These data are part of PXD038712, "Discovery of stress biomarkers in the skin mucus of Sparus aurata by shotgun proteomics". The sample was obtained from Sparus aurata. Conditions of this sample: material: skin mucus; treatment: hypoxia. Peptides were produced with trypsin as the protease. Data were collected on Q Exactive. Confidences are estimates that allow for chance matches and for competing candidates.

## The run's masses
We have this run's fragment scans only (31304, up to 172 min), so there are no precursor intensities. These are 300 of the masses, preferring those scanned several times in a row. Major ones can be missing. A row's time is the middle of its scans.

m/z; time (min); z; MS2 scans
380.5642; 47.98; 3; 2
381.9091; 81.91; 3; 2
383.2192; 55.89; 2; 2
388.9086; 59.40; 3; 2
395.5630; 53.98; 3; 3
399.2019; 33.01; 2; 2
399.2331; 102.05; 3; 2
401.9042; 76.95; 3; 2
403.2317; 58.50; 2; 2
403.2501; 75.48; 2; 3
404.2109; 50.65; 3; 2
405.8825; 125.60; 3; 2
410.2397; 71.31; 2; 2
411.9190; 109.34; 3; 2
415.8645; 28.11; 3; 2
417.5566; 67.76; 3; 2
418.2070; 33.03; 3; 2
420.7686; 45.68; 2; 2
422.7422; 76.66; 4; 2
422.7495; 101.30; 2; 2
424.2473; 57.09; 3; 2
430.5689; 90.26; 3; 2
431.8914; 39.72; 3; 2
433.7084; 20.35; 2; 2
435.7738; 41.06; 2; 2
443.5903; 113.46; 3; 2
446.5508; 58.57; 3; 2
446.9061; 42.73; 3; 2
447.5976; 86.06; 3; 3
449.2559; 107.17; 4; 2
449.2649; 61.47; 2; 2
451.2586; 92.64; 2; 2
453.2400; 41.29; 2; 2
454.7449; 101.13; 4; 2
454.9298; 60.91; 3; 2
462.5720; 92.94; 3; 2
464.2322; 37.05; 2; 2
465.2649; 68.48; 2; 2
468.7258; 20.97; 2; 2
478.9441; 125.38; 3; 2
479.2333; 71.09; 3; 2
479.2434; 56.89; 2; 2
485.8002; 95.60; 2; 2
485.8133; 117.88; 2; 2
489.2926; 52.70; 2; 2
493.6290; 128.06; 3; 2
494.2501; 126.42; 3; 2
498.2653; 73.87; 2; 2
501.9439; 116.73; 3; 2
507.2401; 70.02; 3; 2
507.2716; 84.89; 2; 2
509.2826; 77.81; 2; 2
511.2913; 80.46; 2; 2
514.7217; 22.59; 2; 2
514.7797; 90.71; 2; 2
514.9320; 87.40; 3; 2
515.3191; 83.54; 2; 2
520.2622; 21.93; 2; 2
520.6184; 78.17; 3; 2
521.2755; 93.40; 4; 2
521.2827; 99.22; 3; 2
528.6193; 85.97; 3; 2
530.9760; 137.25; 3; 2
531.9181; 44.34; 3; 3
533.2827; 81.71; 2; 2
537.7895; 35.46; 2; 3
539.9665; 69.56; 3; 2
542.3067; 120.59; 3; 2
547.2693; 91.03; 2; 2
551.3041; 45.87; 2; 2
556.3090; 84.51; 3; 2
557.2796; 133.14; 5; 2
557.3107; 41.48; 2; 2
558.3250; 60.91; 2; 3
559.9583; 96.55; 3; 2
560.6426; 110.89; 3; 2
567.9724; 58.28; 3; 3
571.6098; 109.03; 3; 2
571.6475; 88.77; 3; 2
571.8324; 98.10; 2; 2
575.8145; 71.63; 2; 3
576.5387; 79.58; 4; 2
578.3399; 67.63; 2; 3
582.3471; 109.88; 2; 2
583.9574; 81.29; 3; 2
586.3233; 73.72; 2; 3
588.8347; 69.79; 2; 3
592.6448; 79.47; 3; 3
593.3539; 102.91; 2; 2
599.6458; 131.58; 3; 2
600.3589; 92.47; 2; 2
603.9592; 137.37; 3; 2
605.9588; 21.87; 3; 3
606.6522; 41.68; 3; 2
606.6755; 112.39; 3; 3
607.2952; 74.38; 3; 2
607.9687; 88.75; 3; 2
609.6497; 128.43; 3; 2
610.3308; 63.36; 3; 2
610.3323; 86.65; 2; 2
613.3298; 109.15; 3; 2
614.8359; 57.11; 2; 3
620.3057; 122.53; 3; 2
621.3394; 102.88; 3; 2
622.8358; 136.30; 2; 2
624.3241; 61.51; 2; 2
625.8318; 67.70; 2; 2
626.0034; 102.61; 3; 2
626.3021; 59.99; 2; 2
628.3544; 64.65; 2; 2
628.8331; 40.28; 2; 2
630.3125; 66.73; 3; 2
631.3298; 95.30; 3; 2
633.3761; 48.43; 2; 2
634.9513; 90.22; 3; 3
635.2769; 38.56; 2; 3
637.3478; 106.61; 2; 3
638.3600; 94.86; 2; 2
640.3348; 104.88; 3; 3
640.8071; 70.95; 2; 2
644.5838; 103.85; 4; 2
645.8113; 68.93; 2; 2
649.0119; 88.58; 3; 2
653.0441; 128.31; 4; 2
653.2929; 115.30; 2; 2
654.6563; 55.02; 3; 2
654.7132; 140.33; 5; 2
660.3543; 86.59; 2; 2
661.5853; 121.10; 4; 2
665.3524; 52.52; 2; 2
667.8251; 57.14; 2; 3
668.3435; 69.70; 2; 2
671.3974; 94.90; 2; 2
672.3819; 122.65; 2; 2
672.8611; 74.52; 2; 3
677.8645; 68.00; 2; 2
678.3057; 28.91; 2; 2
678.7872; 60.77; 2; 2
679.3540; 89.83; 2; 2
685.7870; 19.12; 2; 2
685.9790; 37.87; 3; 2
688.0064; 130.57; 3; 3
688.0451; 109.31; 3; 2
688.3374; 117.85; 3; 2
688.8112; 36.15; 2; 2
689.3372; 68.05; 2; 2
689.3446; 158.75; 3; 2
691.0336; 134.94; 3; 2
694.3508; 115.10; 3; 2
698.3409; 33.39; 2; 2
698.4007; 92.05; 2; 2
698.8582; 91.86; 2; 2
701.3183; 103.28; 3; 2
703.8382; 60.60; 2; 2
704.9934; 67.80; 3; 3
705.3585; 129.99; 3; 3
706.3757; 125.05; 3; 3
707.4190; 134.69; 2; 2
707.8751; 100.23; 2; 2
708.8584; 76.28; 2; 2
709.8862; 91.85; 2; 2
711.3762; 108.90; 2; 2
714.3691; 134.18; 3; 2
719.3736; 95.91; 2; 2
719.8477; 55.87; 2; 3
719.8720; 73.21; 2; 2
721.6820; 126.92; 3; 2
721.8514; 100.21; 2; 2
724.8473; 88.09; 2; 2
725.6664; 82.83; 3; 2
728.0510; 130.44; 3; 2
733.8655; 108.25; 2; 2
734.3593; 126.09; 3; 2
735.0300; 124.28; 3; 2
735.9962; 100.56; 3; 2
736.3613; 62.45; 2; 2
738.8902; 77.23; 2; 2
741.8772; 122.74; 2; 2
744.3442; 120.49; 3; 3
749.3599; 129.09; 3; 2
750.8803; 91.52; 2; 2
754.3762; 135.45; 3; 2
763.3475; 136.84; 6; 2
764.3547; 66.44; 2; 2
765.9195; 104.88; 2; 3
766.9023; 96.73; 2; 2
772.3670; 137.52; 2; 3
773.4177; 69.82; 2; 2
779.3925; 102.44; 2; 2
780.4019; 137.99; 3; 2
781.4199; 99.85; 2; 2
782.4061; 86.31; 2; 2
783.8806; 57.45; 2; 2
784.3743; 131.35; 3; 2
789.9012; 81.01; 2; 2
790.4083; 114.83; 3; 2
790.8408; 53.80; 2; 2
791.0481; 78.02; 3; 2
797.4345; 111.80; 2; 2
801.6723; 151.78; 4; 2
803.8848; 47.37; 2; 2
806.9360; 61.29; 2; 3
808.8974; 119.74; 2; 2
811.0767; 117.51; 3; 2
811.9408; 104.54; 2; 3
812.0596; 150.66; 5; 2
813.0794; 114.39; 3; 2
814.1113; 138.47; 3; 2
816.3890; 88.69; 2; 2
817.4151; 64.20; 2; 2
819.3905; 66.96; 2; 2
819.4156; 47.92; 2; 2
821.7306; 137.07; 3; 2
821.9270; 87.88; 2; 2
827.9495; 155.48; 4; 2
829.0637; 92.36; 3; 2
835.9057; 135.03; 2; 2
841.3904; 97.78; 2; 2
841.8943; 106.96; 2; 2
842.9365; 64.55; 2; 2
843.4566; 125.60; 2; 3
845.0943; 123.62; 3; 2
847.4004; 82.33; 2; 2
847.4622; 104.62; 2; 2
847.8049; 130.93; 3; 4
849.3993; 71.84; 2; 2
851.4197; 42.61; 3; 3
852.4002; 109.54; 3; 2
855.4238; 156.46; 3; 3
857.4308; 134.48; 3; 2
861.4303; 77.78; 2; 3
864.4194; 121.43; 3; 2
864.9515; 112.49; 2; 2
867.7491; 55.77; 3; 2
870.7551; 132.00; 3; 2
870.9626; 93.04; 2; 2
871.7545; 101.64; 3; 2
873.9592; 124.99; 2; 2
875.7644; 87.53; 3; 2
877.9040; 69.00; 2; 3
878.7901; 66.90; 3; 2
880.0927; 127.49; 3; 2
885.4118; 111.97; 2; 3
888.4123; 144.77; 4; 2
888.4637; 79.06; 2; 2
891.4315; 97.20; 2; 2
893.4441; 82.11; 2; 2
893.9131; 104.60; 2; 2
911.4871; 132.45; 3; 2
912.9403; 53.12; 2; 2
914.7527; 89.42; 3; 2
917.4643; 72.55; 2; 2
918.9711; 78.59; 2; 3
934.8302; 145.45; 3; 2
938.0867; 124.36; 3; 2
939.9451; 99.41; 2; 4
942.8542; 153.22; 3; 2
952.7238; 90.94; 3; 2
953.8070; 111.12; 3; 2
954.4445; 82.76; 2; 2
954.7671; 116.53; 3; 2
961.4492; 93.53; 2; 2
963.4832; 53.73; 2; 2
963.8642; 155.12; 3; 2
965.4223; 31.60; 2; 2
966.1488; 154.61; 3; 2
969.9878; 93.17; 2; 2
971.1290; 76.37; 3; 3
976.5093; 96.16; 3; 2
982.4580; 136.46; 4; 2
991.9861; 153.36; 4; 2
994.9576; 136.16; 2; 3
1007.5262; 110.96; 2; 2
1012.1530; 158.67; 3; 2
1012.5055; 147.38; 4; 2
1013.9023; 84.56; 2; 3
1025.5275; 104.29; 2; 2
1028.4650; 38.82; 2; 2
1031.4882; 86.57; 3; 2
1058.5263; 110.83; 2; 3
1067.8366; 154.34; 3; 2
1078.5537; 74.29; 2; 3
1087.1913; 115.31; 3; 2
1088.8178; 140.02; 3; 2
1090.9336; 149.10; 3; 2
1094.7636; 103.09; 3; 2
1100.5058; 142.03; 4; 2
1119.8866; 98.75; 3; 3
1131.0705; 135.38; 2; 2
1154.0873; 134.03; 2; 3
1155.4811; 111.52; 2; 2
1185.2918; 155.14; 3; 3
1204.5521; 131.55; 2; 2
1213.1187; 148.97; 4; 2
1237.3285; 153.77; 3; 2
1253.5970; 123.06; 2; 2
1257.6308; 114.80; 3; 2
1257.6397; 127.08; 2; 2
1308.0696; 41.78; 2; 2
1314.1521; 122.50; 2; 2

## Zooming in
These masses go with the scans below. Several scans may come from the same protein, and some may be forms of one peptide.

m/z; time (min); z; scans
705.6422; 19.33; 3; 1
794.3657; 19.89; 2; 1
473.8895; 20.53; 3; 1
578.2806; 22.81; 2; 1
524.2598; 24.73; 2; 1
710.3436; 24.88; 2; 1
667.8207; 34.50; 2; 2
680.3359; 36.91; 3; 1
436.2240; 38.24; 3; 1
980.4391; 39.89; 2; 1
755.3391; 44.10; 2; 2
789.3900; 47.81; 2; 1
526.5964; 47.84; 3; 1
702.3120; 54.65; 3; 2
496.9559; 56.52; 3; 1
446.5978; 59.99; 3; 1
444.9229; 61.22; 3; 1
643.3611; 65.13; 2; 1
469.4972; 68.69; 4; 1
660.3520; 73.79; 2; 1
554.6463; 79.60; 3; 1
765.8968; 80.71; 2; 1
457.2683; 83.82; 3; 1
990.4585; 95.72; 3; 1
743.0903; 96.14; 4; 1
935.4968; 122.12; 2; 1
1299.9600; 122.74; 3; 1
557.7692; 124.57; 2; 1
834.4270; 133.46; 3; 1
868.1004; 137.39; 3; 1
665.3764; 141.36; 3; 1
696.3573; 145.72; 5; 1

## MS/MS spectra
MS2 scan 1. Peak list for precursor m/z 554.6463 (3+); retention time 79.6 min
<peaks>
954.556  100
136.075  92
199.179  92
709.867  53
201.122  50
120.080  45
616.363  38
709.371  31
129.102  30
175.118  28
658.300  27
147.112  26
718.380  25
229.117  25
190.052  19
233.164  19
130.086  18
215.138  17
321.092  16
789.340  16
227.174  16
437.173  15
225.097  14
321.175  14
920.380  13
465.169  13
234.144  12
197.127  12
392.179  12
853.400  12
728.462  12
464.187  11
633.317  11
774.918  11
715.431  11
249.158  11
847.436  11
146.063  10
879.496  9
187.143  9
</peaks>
Explained peaks: y1 at 175.118, y6 at 728.462, y8 at 954.556, y12++ at 718.380, y13++ at 774.918, b2 at 227.174, y12-H2O++ at 709.371, y12-NH3++ at 709.867, a2 at 199.179
Shortlist:
1. LIQESHPEVELIVR (probable, 90%)
From: Spectrin alpha chain, non-erythrocytic 1 (SPTAN1, A0A671Y1M2)

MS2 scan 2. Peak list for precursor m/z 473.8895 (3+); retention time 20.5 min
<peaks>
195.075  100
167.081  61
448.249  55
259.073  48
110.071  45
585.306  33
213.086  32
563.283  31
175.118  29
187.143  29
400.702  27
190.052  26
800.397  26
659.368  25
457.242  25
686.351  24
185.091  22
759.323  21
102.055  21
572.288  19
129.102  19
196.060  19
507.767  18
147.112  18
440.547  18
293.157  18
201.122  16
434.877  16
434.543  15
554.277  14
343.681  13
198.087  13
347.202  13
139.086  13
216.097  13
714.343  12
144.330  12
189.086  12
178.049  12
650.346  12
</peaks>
Explained peaks: y1 at 175.118, y3 at 347.202, y4 at 448.249, y5 at 585.306, y5++ at 293.157, y6 at 686.351, y6++ at 343.681, y7 at 800.397, y7++ at 400.702, y8++ at 457.242, y9++ at 507.767, y10++ at 572.288, y10-H2O++ at 563.283, b2-CH4SO at 213.086, b2-H2O at 259.073, a1 at 102.055, int. NT-H2O at 198.087, int. NT at 216.097, imm. H at 110.071
Shortlist:
1. EM[Oxidation]ETLNTHTTAR (confident, 99%)
From: RAD50 double strand break repair protein (RAD50, A0A671V2P3)

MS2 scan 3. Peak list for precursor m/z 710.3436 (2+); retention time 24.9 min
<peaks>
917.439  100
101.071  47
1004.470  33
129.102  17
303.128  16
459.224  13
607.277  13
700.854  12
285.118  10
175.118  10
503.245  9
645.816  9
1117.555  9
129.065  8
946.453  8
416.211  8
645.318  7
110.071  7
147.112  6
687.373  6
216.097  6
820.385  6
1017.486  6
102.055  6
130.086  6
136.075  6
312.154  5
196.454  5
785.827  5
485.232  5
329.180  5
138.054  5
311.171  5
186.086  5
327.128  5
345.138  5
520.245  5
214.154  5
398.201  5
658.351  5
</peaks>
Explained peaks: y1 at 175.118, y6 at 520.245, y7 at 607.277, y10 at 820.385, y11 at 917.439, y11++ at 459.224, y12 at 1004.470, y13 at 1117.555, b3 at 303.128, b4 at 416.211, b5 at 503.245, b3-H2O at 285.118, b4-H2O at 398.201, b5-H2O at 485.232, int. SQ at 216.097, int. PGGV at 311.171, int. SQL at 329.180, imm. Q at 101.071
Shortlist:
1. SSQLSPGGVSSGSGGR (probable, 90%)
From: Potassium channel tetramerization domain containing 2 (KCTD2, A0A671YHF2)

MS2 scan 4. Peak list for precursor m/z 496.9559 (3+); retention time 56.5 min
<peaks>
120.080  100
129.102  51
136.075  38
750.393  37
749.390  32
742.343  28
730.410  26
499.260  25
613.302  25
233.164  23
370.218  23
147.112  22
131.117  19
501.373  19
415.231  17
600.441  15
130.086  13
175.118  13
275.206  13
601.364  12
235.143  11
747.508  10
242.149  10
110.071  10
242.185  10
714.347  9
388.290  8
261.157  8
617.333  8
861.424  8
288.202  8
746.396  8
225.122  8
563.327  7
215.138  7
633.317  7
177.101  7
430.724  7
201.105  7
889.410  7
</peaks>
Explained peaks: y1 at 147.112, y2 at 275.206, y3 at 388.290, y4 at 501.373, y5 at 600.441, y6 at 747.508, b4 at 370.218, b5 at 499.260, b6 at 613.302, b7 at 742.343, b8 at 889.410, y1-H2O at 129.102, y1-NH3 at 130.086, b4-NH3++ at 177.101, a7 at 714.347, int. LK at 242.185, imm. F at 120.080
Shortlist:
1. RAAAENEFVLLKK (confident, 99%)
From: Keratin 4 (LOC115583917, A0A671XAX9) (or a close relative)

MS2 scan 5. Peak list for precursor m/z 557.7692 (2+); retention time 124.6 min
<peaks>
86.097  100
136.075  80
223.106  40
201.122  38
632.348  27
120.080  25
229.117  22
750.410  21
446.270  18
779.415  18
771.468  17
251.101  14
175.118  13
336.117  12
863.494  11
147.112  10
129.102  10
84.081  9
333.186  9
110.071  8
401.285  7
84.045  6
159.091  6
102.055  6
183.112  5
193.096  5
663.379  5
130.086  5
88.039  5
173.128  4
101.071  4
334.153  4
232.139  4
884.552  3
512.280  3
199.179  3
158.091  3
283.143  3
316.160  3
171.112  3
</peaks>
Explained peaks: y1 at 175.118, y2 at 232.139, y3 at 333.186, y4 at 446.270, y5 at 632.348, y6 at 779.415, b3 at 336.117, y1-NH3 at 158.091, y3-NH3 at 316.160, a1 at 88.039, int. FW at 334.153, imm. L/I at 86.097, imm. F at 120.080, imm. Y at 136.075, imm. W at 159.091
Shortlist:
1. DGYFWITGR (confident, 99%)
From: Propionate--CoA ligase (ACSS2, A0A671Z0X7)
Likely interfering peptide: SYISFDILR, charge 2, m/z 557.30; its peaks: b2 at 251.101, y3 at 401.285, y5 at 663.379, y6 at 750.410, y7 at 863.494

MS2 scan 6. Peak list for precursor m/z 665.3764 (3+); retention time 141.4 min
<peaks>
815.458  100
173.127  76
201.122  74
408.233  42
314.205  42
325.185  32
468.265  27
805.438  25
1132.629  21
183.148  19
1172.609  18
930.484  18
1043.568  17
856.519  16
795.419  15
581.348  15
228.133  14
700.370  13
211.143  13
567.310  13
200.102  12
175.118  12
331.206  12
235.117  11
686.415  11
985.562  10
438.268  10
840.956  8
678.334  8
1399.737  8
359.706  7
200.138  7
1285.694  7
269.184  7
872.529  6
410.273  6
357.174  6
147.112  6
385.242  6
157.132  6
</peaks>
Explained peaks: y1 at 175.118, y3 at 331.206, y4 at 468.265, y5 at 581.348, y6++ at 359.706, y7 at 815.458, y7++ at 408.233, y8 at 930.484, y9 at 1043.568, y10 at 1172.609, y11 at 1285.694, y12 at 1399.737, y12++ at 700.370, y14++ at 805.438, y15++ at 840.956, b2 at 201.122, b3 at 314.205, b4 at 385.242, a2 at 173.127, int. PL-CO at 183.148, int. LN-CO at 200.138, int. PL at 211.143, int. LN at 228.133, int. PH at 235.117, int. PLN at 325.185, int. NLE at 357.174, int. PLNL at 438.268, int. PLNLE at 567.310
Shortlist:
1. SLLAPLNLEIDPHIHGVR (confident, 99%)
From: Keratin 4 (LOC115583917, A0A671XAX9) (or a close relative)

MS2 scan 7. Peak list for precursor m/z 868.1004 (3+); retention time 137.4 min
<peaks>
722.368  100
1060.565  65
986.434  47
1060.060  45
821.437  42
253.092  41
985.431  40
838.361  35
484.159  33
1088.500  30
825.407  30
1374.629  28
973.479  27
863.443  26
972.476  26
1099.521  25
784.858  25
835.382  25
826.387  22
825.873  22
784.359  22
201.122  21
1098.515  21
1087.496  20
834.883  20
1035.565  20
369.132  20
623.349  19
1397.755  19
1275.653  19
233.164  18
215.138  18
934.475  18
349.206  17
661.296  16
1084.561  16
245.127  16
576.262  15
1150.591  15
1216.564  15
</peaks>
Explained peaks: y3 at 349.206, y6 at 722.368, y7 at 821.437, y9 at 1035.565, y10 at 1150.591, y19++ at 1060.060, b3 at 369.132, b4 at 484.159, b10++ at 576.262, b14++ at 784.359, b15++ at 834.883, b12-H2O++ at 661.296, b15-H2O++ at 825.873, b14++ isotope at 784.858, b15++ isotope at 835.382, y19++ isotope at 1060.565
Shortlist:
1. AC[Carbamidomethyl]HDPSDRLVTSLDTIVPFETTK (probable, 90%)
From: Propionyl-CoA carboxylase beta chain, mitochondrial (PCCB, A0A671WPX5)
Likely interfering peptide: HGAQLSEDFIQGTQDFSDTSFIR, charge 3, m/z 867.07; its peaks: y5 at 623.349, y7 at 825.407, b8 at 838.361, y8 at 972.476, b9 at 985.431, y9 at 1087.496, b10 at 1098.515

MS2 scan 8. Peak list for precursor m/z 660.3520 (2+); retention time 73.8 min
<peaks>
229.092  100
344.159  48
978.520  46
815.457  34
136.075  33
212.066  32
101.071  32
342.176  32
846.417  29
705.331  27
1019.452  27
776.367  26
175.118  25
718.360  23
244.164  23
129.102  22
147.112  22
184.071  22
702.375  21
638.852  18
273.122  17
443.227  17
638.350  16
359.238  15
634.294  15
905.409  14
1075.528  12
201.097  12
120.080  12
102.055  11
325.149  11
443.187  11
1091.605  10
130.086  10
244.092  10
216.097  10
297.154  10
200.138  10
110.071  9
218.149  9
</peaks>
Explained peaks: y1 at 147.112, y6 at 702.375, y7 at 815.457, y8 at 978.520, y9 at 1091.605, b2 at 229.092, b3 at 342.176, y1-H2O at 129.102, y1-NH3 at 130.086, b2-NH3 at 212.066, b3-NH3 at 325.149, a2 at 201.097, int. NDNV at 443.187, imm. Y at 136.075
Shortlist:
1. NNIYINDNVLK (confident, 99%)
From: GDP-L-fucose synthase (GFUS, A0A671VU79)
Likely interfering peptide: QRFTGQQINEAAC[Carbamidomethyl]DLAR, charge 3, m/z 659.99; its peaks: y1 at 175.118, y3 at 359.238, y5 at 634.294, y6 at 705.331, b6 at 718.360, y7 at 776.367, b7 at 846.417, y8 at 905.409, y9 at 1019.452

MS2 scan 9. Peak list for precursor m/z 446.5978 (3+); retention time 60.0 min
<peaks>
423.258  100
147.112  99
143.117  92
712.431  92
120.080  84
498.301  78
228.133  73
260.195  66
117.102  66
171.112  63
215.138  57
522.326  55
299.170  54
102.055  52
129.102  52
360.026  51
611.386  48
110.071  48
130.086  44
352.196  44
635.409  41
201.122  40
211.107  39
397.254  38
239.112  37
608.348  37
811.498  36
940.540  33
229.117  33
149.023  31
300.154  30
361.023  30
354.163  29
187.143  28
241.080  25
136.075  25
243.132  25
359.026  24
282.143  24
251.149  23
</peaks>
Explained peaks: y1 at 147.112, y2 at 260.195, y3 at 397.254, y4 at 498.301, y5 at 611.386, y6 at 712.431, y7 at 811.498, y8 at 940.540, b2 at 228.133, b3 at 299.170, y1-H2O at 129.102, y1-NH3 at 130.086, b2-NH3 at 211.107, b3-NH3 at 282.143, int. AV-CO at 143.117, int. AV at 171.112, int. TI-CO at 187.143, int. VT at 201.122, int. TI at 215.138, int. VE at 229.117, int. TH at 239.112, int. HL at 251.149, int. AVE at 300.154, int. ITH at 352.196, imm. E at 102.055, imm. H at 110.071
Shortlist:
1. VQAVEVTITHLK (confident, 99%)
From: Calcium regulated heat stable protein 1 (carhsp1, A0A671XST8)

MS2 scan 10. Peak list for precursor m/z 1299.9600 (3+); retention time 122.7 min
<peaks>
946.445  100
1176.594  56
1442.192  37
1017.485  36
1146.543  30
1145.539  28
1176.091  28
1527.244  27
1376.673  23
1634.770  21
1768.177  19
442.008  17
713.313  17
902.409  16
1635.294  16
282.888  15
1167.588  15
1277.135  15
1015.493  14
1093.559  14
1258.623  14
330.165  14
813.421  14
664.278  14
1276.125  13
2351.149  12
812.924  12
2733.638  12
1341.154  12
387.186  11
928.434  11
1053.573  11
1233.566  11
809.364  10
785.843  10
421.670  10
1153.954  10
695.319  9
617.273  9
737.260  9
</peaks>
Explained peaks: y6 at 664.278, y9 at 946.445, y10 at 1017.485, y12 at 1145.539, y13 at 1258.623, y23++ at 1176.594, y26++ at 1341.154, y27++ at 1376.673, y28++ at 1442.192, y30++ at 1527.244, y32++ at 1635.294, b4 at 387.186, b9 at 902.409, b10 at 1015.493, b11 at 1146.543, y9-H2O at 928.434, y23-H2O++ at 1167.588, int. SEL at 330.165
Shortlist:
1. VASELESEGLMAEEAPAVQAQQQ[Deamidated]ELLGAAPGKDEADSK (unlikely, 20%)
2. VASELESEGLMAEEAPAVQAQ[Deamidated]QQELLGAAPGKDEADSK (unlikely, 20%)
3. VASELESEGLMAEEAPAVQAQQ[Deamidated]QELLGAAPGKDEADSK (unlikely, 20%)
4. VASELESEGLMAEEAPAVQ[Deamidated]AQQQELLGAAPGKDEADSK (unlikely, 20%)
5. none of these (unlikely, 20%)
Positional isomers that this scan does not fully resolve.
From: Spectrin alpha chain, non-erythrocytic 1 (SPTAN1, A0A671Y1M2)

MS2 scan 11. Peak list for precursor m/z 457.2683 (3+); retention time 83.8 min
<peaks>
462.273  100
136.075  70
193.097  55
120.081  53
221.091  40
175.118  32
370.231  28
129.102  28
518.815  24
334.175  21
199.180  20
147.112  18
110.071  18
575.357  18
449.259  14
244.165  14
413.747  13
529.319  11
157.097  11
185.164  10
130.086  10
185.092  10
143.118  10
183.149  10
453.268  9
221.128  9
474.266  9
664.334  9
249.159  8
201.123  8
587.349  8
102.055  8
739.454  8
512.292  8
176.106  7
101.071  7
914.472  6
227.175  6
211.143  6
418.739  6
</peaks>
Explained peaks: y1 at 175.118, y4 at 529.319, y6 at 739.454, y6++ at 370.231, y7++ at 413.747, y8++ at 462.273, y9++ at 518.815, y10++ at 575.357, b2 at 221.091, b3 at 334.175, y4-NH3 at 512.292, y8-H2O++ at 453.268, a2 at 193.097, int. PS-CO at 157.097, int. IP-CO at 183.149, int. PS at 185.092, int. LI-CO at 199.180, int. IP at 211.143, int. LI at 227.175, imm. Y at 136.075
Shortlist:
1. GYLIPSPLPTRR (confident, 99%)
From: Calcium regulated heat stable protein 1 (carhsp1, A0A671XST8)

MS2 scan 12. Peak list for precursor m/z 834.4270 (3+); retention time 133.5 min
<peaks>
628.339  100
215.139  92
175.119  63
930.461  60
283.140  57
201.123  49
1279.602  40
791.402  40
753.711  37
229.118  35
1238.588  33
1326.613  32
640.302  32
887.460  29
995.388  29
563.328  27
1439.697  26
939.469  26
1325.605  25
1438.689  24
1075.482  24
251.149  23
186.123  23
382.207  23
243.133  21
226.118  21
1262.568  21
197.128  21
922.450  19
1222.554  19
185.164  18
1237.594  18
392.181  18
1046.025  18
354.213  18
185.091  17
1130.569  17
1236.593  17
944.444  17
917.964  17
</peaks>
Explained peaks: y1 at 175.119, y8 at 930.461, y11 at 1279.602, y11++ at 640.302, y17++ at 939.469, y19++ at 1046.025, y21+++ at 753.711, b2 at 243.133, y11-NH3 at 1262.568, a2 at 215.139, int. PAN at 283.140, int. PANV at 382.207
Shortlist:
1. ELPANVEALLATPHDPLADR[Deamidated]SDR (unlikely, 35%)
2. none of these (likely, 65%)
From: Major vault protein (MVP, A0A671WGR6), if the peptide is right

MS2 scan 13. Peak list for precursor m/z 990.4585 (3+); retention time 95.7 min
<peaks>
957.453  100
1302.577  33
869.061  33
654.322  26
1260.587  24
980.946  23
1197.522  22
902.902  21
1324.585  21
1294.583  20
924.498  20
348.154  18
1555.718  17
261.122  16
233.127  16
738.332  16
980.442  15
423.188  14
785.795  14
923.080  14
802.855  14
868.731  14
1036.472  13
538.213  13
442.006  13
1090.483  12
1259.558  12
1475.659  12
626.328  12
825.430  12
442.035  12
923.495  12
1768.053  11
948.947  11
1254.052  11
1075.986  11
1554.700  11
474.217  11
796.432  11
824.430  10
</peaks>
Explained peaks: y9 at 1036.472, y11 at 1302.577, y21++ at 1197.522, y22++ at 1254.052, y23+++ at 868.731, y24+++ at 923.080, b16++ at 902.902, b3-H2O at 348.154, y23+++ isotope at 869.061
Shortlist:
1. TTYPIDETMIHNGPPHESNFGYSYAK (possible, 60%)
2. none of these (possible, 40%)
From: GDP-L-fucose synthase (GFUS, A0A671VU79), if the peptide is right

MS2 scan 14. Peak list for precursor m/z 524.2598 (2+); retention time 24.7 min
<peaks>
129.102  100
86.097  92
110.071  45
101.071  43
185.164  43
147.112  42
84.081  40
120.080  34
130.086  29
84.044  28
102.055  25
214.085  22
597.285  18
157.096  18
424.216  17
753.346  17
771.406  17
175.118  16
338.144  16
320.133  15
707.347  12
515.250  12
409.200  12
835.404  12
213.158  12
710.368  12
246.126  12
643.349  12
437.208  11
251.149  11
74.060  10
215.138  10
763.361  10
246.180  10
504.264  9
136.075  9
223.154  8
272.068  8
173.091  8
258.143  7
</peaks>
Explained peaks: y1 at 147.112, y5 at 597.285, y6 at 710.368, y7++ at 424.216, b3 at 338.144, y1-H2O at 129.102, y1-NH3 at 130.086, y2-H2O at 258.143, b3-H2O at 320.133, a1 at 102.055, a2 at 173.091, prec-H2O++ at 515.250, int. HI-CO at 223.154, int. HI at 251.149, imm. E-H2O at 84.044, imm. K-NH3 at 84.081, imm. L/I at 86.097, imm. H at 110.071, imm. F at 120.080
Shortlist:
1. EAHISSFEK (confident, 99%)
From: Propionate--CoA ligase (ACSS2, A0A671Z0X7)

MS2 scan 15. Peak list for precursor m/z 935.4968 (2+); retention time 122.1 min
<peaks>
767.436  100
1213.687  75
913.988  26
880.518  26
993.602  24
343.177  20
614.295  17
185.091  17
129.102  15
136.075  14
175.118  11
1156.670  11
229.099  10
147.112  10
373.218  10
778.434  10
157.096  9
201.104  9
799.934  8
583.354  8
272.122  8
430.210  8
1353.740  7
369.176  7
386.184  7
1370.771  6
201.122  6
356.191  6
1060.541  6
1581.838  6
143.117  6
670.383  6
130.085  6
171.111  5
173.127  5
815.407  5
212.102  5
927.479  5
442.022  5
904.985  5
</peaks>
Explained peaks: y1 at 175.118, y3 at 373.218, y5 at 583.354, y6 at 670.383, y7 at 767.436, y8 at 880.518, y9 at 993.602, y10 at 1156.670, y11 at 1213.687, b2 at 185.091, b3 at 272.122, b4 at 369.176, y3-NH3 at 356.191, a2 at 157.096, int. PM-CO at 201.104, int. PM at 229.099, imm. Y at 136.075
Shortlist:
1. SPSPMRGYLIPSPLPTR picked at isotope +1 (probable, 90%)
From: Calcium regulated heat stable protein 1 (carhsp1, A0A671XST8)

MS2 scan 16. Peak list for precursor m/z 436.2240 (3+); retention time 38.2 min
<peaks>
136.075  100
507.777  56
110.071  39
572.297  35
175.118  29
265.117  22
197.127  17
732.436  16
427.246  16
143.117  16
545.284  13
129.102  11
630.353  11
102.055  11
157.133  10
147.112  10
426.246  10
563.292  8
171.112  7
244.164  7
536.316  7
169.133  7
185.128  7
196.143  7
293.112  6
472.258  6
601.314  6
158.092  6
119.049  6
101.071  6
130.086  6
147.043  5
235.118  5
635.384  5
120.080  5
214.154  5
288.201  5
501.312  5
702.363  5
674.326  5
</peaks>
Explained peaks: y1 at 175.118, y5 at 545.284, y6 at 674.326, y8++ at 472.258, y9++ at 507.777, y10++ at 572.297, b2 at 293.112, y1-NH3 at 158.092, y10-H2O++ at 563.292, a2 at 265.117, int. AL-CO at 157.133, int. AL at 185.128, imm. E at 102.055, imm. Y at 136.075
Shortlist:
1. YEALREPMAAR (confident, 99%)
From: Spectrin alpha chain, non-erythrocytic 1 (SPTAN1, A0A671Y1M2)

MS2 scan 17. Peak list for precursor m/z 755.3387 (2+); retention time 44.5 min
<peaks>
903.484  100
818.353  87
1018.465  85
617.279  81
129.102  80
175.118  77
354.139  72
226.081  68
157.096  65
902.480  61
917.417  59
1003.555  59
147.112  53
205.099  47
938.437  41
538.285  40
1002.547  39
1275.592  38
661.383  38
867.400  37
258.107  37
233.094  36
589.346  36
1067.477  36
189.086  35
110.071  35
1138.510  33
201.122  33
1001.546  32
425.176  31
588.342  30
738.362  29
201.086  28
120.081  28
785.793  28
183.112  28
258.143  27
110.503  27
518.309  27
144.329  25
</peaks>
Explained peaks: y1 at 147.112, y4 at 538.285, y6 at 738.362, y7 at 867.400, y8 at 938.437, y9 at 1067.477, y10 at 1138.510, y1-H2O at 129.102, y2-H2O at 258.143, b2-H2O at 226.081, b3-H2O at 354.139, b4-H2O at 425.176
Shortlist:
1. ENQAEAEAEYVEK (confident, 99%)
From: Propionyl-CoA carboxylase beta chain, mitochondrial (PCCB, A0A671WPX5)
Likely interfering peptide: TMGSLTVSNPQGC[Carbamidomethyl]R, charge 2, m/z 754.35; its peaks: y1 at 175.118, b2 at 233.094, y5 at 617.279, y7 at 818.353, y8 at 917.417, y9 at 1018.465, y12 at 1275.592

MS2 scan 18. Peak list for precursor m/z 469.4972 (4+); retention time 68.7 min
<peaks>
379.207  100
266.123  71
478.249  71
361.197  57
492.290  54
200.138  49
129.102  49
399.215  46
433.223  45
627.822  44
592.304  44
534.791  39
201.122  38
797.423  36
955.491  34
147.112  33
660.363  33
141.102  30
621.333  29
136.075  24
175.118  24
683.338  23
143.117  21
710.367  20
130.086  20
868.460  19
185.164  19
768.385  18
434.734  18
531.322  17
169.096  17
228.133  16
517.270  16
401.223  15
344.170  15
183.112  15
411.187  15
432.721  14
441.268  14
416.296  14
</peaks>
Explained peaks: y1 at 147.112, y3 at 416.296, y4 at 531.322, y5 at 660.363, y6 at 797.423, y6++ at 399.215, y7 at 868.460, y7++ at 434.734, y8 at 955.491, y8++ at 478.249, y9++ at 534.791, y10++ at 592.304, y11++ at 627.822, b2 at 266.123, b3 at 379.207, b4 at 492.290, b5 at 621.333, y1-H2O at 129.102, y1-NH3 at 130.086, y3-NH3++ at 200.138, y12-H2O++ at 683.338, b3-H2O at 361.197, int. IS-H2O at 183.112, int. IS at 201.122
Shortlist:
1. HQLLEADISAHEDRLK (confident, 99%)
From: Spectrin alpha chain, non-erythrocytic 1 (SPTAN1, A0A671Y1M2)

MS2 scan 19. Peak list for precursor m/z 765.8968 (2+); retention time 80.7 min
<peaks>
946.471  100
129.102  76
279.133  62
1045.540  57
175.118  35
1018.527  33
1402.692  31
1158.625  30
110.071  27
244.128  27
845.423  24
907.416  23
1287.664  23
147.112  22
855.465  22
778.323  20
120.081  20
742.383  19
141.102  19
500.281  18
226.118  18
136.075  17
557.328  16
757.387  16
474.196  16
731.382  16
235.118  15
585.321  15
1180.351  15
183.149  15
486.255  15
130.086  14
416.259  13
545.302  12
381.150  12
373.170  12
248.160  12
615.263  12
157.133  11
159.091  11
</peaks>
Explained peaks: y1 at 175.118, y3 at 416.259, y4 at 545.302, y5 at 731.382, y6 at 845.423, y7 at 946.471, y8 at 1045.540, y9 at 1158.625, y10 at 1287.664, y11 at 1402.692, b2 at 244.128, b3 at 373.170, b4 at 486.255, b5 at 585.321, b2-H2O at 226.118, a5 at 557.328, prec-NH3++ at 757.387, imm. W at 159.091
Shortlist:
1. KDELVTNWEQIR (confident, 99%)
From: Spectrin alpha chain, non-erythrocytic 1 (SPTAN1, A0A671Y1M2)

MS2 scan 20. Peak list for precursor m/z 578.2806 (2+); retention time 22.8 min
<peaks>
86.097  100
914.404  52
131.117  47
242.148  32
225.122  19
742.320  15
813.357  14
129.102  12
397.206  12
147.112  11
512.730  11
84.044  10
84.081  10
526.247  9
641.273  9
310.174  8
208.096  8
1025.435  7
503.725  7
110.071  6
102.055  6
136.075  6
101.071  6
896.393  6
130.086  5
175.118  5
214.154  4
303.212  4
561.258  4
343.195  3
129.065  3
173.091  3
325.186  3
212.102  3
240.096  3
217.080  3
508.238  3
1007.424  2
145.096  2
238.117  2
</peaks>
Explained peaks: y1 at 147.112, y2 at 310.174, y3 at 397.206, y4 at 526.247, y5 at 641.273, y6 at 742.320, y7 at 813.357, y8 at 914.404, b2 at 242.148, b3 at 343.195, y1-H2O at 129.102, y1-NH3 at 130.086, y4-H2O at 508.238, y8-H2O at 896.393, y9-NH3 at 1025.435, y9-H2O++ at 512.730, b2-NH3 at 225.122, b3-H2O at 325.186, a2 at 214.154, int. TA-CO at 145.096, int. TA at 173.091, int. TD at 217.080, imm. E-H2O at 84.044, imm. K-NH3 at 84.081, imm. L/I at 86.097, imm. Q at 101.071, imm. E at 102.055, imm. Y at 136.075
Shortlist:
1. LQTATDESYK (confident, 99%)
From: Spectrin alpha chain, non-erythrocytic 1 (SPTAN1, A0A671Y1M2)

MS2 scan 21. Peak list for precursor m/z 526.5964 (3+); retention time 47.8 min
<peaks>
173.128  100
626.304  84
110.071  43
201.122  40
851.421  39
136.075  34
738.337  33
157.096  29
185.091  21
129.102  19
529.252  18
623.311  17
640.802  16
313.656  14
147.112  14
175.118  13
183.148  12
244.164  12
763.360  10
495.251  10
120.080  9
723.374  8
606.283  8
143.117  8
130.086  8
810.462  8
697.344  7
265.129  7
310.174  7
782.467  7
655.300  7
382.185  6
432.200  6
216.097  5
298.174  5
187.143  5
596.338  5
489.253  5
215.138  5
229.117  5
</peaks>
Explained peaks: y1 at 175.118, y3 at 432.200, y4 at 529.252, y4++ at 265.129, y5 at 626.304, y5++ at 313.656, y6 at 763.360, y6++ at 382.185, y11++ at 640.802, y12++ at 697.344, b2 at 185.091, b3 at 298.174, a2 at 157.096, imm. H at 110.071
Shortlist:
1. SPLSTESLHPPPC[Carbamidomethyl]R (confident, 99%)
From: Calcium regulated heat stable protein 1 (carhsp1, A0A671XST8)

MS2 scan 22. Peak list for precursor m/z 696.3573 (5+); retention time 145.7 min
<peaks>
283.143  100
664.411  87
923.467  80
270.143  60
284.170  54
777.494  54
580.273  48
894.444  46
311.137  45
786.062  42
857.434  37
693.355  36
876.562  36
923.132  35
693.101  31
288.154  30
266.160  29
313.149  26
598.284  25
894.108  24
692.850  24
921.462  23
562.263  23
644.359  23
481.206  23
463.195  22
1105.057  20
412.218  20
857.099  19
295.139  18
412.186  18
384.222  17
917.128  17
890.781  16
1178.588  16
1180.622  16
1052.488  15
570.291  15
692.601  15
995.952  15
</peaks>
Explained peaks: y2 at 284.170, y6 at 664.411, y7 at 777.494, y8 at 876.562, y20++ at 1105.057, y21++ at 1178.588, y21+++ at 786.062, y23+++ at 857.099, y24+++ at 890.781, y25+++ at 923.132, b2 at 311.137, b3 at 412.186, b5 at 598.284, y2-H2O at 266.160, b4-H2O at 481.206, b5-H2O at 580.273, b6-H2O at 693.355, a2 at 283.143, a5 at 570.291, int. TSV-H2O at 270.143, int. TSV at 288.154, int. PTN-H2O at 295.139, int. PTN at 313.149, int. PTNV at 412.218, y23+++ isotope at 857.434, y25+++ isotope at 923.467
Shortlist:
1. FYTSVIPTNVFGPHDNFNIEDGHVLPGLIHK (probable, 90%)
From: GDP-L-fucose synthase (GFUS, A0A671VU79)

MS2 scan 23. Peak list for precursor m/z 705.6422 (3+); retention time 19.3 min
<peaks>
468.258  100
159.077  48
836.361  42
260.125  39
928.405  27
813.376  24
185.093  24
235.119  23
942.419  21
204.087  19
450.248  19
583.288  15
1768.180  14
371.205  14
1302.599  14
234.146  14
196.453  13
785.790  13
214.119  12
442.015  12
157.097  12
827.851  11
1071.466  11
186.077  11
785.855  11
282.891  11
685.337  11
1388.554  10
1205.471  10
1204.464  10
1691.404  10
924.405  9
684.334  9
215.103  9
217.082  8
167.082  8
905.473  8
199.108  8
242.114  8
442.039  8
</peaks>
Explained peaks: y2 at 234.146, y3 at 371.205, y4 at 468.258, y5 at 583.288, y6 at 684.334, y7 at 813.376, y8 at 942.419, y9 at 1071.466, y15++ at 836.361, y17++ at 928.405, b2 at 159.077, b3 at 260.125, y4-H2O at 450.248, y8-H2O at 924.405, y15-NH3++ at 827.851, b3-H2O at 242.114, int. PS-CO at 157.097, int. PS-H2O at 167.082, int. PS at 185.093, int. TP at 199.108, int. TD at 217.082, int. PH at 235.119
Shortlist:
1. SATPSPSSSNQEEETDPHSK (confident, 99%)
From: TOX high mobility group box family member 2 (TOX2, A0A671WUG7)

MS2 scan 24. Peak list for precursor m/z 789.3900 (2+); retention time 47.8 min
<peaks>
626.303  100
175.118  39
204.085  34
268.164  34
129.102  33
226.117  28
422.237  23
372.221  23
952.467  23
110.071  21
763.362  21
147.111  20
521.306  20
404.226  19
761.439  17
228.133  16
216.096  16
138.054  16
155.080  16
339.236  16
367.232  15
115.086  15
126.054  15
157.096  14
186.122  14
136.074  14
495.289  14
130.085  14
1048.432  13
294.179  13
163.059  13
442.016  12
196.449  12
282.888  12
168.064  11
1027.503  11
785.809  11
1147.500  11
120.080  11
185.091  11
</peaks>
The same neutral mass as scan 21, in a different charge state and at about the same time. Shared peaks include that scan's b2, y1, y5 and y6.
Explained peaks: y1 at 175.118, y5 at 626.303, y6 at 763.362, b2 at 185.091, b9 at 952.467, a2 at 157.096, imm. H at 110.071
Shortlist:
1. SPLSTESLHPPPC[Carbamidomethyl]R (probable, 90%)
From: Calcium regulated heat stable protein 1 (carhsp1, A0A671XST8)

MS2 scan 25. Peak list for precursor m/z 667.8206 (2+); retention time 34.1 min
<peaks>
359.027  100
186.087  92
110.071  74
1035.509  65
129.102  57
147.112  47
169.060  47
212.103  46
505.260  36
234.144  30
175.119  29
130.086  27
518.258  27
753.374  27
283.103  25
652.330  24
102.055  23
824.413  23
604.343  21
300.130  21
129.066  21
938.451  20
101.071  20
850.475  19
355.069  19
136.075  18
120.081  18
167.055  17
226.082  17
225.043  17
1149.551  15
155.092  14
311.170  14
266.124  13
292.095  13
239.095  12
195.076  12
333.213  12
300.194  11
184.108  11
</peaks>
Explained peaks: y1 at 147.112, y2 at 234.144, y3 at 333.213, y5 at 505.260, y6 at 652.330, y7 at 753.374, y8 at 824.413, y9 at 938.451, y10 at 1035.509, y10++ at 518.258, y11 at 1149.551, b2 at 186.087, b3 at 300.130, y1-H2O at 129.102, y1-NH3 at 130.086, b2-NH3 at 169.060, b3-NH3 at 283.103, int. NP-CO at 184.108, int. NP at 212.103, imm. Q at 101.071, imm. F at 120.081
Shortlist:
1. GQNPNATFGDVSK (confident, 99%)
From: TOX high mobility group box family member 2 (TOX2, A0A671WUG7)

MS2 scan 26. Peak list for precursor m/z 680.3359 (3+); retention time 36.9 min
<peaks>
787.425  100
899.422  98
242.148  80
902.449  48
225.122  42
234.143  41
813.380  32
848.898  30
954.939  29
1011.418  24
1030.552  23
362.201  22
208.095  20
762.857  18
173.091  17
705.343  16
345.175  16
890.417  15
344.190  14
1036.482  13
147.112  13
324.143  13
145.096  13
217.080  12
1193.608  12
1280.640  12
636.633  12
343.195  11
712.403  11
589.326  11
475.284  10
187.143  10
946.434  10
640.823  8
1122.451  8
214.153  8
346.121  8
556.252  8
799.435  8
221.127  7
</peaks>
Compared with scan 20, the neutral mass is about 883.44 Da heavier. Recurring here: that scan's b2, b3 and y1. Shifted by that mass: that scan's y2 to 1193.608 (y10 here), y3 to 1280.640 (y11 here).
Explained peaks: y1 at 147.112, y2 at 234.143, y3 at 362.201, y4 at 475.284, y5 at 589.326, y7 at 787.425, y8 at 902.449, y9 at 1030.552, y10 at 1193.608, y11 at 1280.640, y11++ at 640.823, y12++ at 705.343, y13++ at 762.857, y14++ at 813.380, y15++ at 848.898, y16++ at 899.422, b2 at 242.148, b3 at 343.195, y3-H2O at 344.190, y3-NH3 at 345.175, y3-NH3++ at 173.091, y16-H2O++ at 890.417, y17-NH3++ at 954.939, b2-NH3 at 225.122, a2 at 214.153, int. TD at 217.080, int. TDE at 346.121
Shortlist:
1. LQTATDESYKDPTNIQSK (confident, 99%)
From: a variant or close relative of Spectrin alpha chain, non-erythrocytic 1 (SPTAN1, A0A671Y1M2)

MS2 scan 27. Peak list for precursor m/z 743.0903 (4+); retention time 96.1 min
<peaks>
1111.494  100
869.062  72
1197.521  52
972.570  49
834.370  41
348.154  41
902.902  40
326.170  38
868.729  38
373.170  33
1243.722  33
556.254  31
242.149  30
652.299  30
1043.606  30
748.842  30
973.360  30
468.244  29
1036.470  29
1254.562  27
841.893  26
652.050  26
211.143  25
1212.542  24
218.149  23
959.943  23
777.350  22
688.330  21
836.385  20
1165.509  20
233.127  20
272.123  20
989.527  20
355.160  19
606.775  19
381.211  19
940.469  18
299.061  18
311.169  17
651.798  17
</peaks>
Explained peaks: y2 at 218.149, y3 at 381.211, y4 at 468.244, y6 at 688.330, y9 at 1036.470, y10 at 1165.509, y13++ at 748.842, y14++ at 777.350, y15++ at 834.370, y21++ at 1197.521, y22+++ at 836.385, y23+++ at 868.729, b11++ at 651.798, b3-H2O at 348.154, int. PID at 326.170, y23+++ isotope at 869.062
Shortlist:
1. TTYPIDETMIHNGPPHESNFGYSYAK (probable, 90%)
From: GDP-L-fucose synthase (GFUS, A0A671VU79)

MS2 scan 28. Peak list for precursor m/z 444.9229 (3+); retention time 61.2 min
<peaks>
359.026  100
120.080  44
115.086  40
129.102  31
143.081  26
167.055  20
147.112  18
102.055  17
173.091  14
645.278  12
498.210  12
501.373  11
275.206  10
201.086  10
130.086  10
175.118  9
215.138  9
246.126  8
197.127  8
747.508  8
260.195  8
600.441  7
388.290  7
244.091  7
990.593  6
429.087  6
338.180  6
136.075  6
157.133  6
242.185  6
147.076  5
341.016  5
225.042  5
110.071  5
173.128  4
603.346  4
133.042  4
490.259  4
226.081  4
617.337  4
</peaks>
Relative to scan 4, the neutral mass is about 156.10 Da lighter. Recurring here: scan 4's y1, y2, y3, y4, y5 and y6.
Explained peaks: y1 at 147.112, y2 at 275.206, y3 at 388.290, y4 at 501.373, y5 at 600.441, y6 at 747.508, y8 at 990.593, b2 at 143.081, y1-H2O at 129.102, y1-NH3 at 130.086, a2 at 115.086, imm. E at 102.055, imm. F at 120.080
Shortlist:
1. AAAENEFVLLKK (confident, 99%)
From: Keratin 4 (LOC115583917, A0A671XAX9) (or a close relative)

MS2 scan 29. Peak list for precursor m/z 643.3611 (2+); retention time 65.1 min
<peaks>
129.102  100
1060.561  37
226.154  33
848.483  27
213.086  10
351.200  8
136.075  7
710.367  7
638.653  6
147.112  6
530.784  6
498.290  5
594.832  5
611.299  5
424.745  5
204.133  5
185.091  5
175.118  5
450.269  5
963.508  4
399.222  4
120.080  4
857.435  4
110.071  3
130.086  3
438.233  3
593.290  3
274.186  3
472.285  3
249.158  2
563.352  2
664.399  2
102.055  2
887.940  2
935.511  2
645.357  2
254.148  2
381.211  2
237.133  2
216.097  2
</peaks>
Explained peaks: no assignments
Shortlist: unassigned

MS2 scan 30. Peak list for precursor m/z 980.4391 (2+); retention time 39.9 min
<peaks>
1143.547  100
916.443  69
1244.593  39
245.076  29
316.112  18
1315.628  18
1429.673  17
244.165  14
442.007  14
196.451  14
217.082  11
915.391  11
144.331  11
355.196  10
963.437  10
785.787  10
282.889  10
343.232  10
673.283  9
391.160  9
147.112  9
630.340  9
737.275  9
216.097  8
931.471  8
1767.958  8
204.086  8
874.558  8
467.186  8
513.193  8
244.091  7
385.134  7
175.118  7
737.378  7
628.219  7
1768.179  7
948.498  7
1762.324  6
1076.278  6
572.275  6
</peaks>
Explained peaks: y1 at 147.112, y3 at 343.232, y6 at 630.340, y9 at 931.471, y11 at 1143.547, y11++ at 572.275, y12 at 1244.593, y13 at 1315.628, y14 at 1429.673, b2 at 245.076, b3 at 316.112, b4-H2O at 385.134, b5-H2O at 513.193, b6-NH3 at 628.219, a2 at 217.082, int. SQ at 216.097, int. ASPV at 355.196
Shortlist:
1. DEASQNATPDAETEASPVK (confident, 98%)
From: PDS5 cohesin associated factor A (PDS5A, A0A671TFZ7)

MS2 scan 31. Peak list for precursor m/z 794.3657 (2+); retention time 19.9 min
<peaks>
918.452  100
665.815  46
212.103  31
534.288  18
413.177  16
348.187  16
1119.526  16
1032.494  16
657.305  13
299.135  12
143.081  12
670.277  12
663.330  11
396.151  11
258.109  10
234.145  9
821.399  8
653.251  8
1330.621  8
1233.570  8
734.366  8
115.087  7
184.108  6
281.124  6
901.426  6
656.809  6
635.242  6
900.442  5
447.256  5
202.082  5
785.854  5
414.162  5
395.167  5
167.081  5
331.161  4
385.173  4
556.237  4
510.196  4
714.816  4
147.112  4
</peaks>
Explained peaks: y1 at 147.112, y2 at 234.145, y3 at 348.187, y4 at 447.256, y5 at 534.288, y6 at 663.330, y7 at 734.366, y8 at 821.399, y9 at 918.452, y10 at 1032.494, y11 at 1119.526, y12 at 1233.570, y13 at 1330.621, y13++ at 665.815, b2 at 143.081, b3 at 258.109, b6 at 556.237, b7 at 670.277, y3-NH3 at 331.161, y9-H2O at 900.442, y9-NH3 at 901.426, y13-H2O++ at 656.809, y13-NH3++ at 657.305, y14-NH3++ at 714.816, b7-NH3 at 653.251, a2 at 115.087, prec-NH3++ at 785.854, int. PN-CO at 184.108, int. NS at 202.082, int. PN at 212.103, int. PNS-H2O at 281.124, int. PNS at 299.135, int. PSAE at 385.173, int. PNSN at 413.177, int. DPNS at 414.162
Shortlist:
1. AADPNSNPSAESVNSK (confident, 99%)
From: PDS5 cohesin associated factor A (PDS5A, A0A671TFZ7)

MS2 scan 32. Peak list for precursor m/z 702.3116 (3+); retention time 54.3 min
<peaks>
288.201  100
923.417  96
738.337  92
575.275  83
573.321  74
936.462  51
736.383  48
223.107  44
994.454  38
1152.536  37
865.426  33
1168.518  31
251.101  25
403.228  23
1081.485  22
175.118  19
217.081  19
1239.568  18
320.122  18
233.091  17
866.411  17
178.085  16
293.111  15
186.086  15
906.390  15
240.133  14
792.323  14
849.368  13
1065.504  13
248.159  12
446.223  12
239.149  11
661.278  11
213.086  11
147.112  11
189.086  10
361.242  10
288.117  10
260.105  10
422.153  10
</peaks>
Explained peaks: y1 at 175.118, y2 at 288.201, y3 at 403.228, y5 at 575.275, y6 at 738.337, y8 at 923.417, y9 at 994.454, y10 at 1081.485, y11 at 1168.518, y7-NH3 at 849.368, y8-NH3 at 906.390, b2-H2O at 239.149, b2-NH3 at 240.133, b5-NH3 at 661.278, b6-NH3 at 792.323, int. GQ at 186.086, int. MQ at 260.105, int. YE at 293.111, int. YEE at 422.153
Shortlist:
1. QKYEEMQSSAGQYGDDLR (confident, 99%)
From: Keratin 4 (LOC115583917, A0A671XAX9) (or a close relative)

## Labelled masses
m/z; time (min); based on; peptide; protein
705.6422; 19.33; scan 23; SATPSPSSSNQEEETDPHSK; TOX2
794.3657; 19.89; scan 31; AADPNSNPSAESVNSK; PDS5A
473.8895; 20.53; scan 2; EM[Oxidation]ETLNTHTTAR; RAD50
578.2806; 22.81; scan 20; LQTATDESYK; SPTAN1
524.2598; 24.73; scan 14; EAHISSFEK; ACSS2
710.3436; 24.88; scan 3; SSQLSPGGVSSGSGGR; KCTD2
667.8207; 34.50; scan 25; GQNPNATFGDVSK; TOX2
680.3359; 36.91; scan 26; LQTATDESYKDPTNIQSK; a variant or close relative of SPTAN1
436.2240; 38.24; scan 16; YEALREPMAAR; SPTAN1
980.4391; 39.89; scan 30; DEASQNATPDAETEASPVK; PDS5A
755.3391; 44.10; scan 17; ENQAEAEAEYVEK; PCCB
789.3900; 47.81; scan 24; SPLSTESLHPPPC[Carbamidomethyl]R; carhsp1
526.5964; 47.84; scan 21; SPLSTESLHPPPC[Carbamidomethyl]R; carhsp1
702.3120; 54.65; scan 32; QKYEEMQSSAGQYGDDLR; Keratin 4 (A0A671XAX9) (or a close relative)
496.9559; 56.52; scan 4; RAAAENEFVLLKK; Keratin 4 (A0A671XAX9) (or a close relative)
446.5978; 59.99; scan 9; VQAVEVTITHLK; carhsp1
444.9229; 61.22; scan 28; AAAENEFVLLKK; Keratin 4 (A0A671XAX9) (or a close relative)
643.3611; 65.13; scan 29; unlabelled; -
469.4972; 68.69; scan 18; HQLLEADISAHEDRLK; SPTAN1
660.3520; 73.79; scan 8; NNIYINDNVLK; GFUS
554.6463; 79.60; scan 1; LIQESHPEVELIVR; SPTAN1
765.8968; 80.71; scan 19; KDELVTNWEQIR; SPTAN1
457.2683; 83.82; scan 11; GYLIPSPLPTRR; carhsp1
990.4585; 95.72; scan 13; TTYPIDETMIHNGPPHESNFGYSYAK (uncertain); GFUS, if the peptide is right
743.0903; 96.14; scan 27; TTYPIDETMIHNGPPHESNFGYSYAK; GFUS
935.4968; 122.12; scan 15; SPSPMRGYLIPSPLPTR picked at isotope +1; carhsp1
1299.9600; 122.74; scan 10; VASELESEGLMAEEAPAVQAQQQ[Deamidated]ELLGAAPGKDEADSK (site uncertain); SPTAN1
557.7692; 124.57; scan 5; DGYFWITGR; ACSS2
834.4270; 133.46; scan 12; ELPANVEALLATPHDPLADR[Deamidated]SDR (only a guess); MVP, if the peptide is right
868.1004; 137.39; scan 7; AC[Carbamidomethyl]HDPSDRLVTSLDTIVPFETTK; PCCB
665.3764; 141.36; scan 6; SLLAPLNLEIDPHIHGVR; Keratin 4 (A0A671XAX9) (or a close relative)
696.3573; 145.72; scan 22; FYTSVIPTNVFGPHDNFNIEDGHVLPGLIHK; GFUS

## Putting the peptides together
- Scans 1, 10, 16, 18, 19, 20 and 26: 7 peptides of Spectrin alpha chain, non-erythrocytic 1 (SPTAN1, A0A671Y1M2) or of its close relatives.
- Scans 4, 6, 28 and 32: 4 peptides of Keratin 4 (LOC115583917, A0A671XAX9). These scans cover residues 92-109, 207-219 and 305-322 of its 484 residues.
- Scans 5 and 14: 2 peptides of Propionate--CoA ligase (ACSS2, A0A671Z0X7). These scans cover residues 21-29 and 554-562 of its 696 residues.
- Scans 7 and 17: 2 peptides of Propionyl-CoA carboxylase beta chain, mitochondrial (PCCB, A0A671WPX5). These scans cover residues 327-349 and 514-526 of its 576 residues.
- Scans 8, 22 and 27: 3 peptides of GDP-L-fucose synthase (GFUS, A0A671VU79). These scans cover residues 106-116, 139-164 and 181-211 of its 338 residues. Scan 13 may belong here too.
- Scans 9, 11, 15, 21 and 24: 4 peptides of Calcium regulated heat stable protein 1 (carhsp1, A0A671XST8). These scans cover residues 27-40, 45-62 and 136-147 of its 162 residues.
- Scans 23 and 25: 2 peptides of TOX high mobility group box family member 2 (TOX2, A0A671WUG7). These scans cover residues 248-267 and 321-333 of its 575 residues.
- Scans 30 and 31: 2 peptides of PDS5 cohesin associated factor A (PDS5A, A0A671TFZ7). These scans cover residues 1207-1225 and 1261-1276 of its 1367 residues.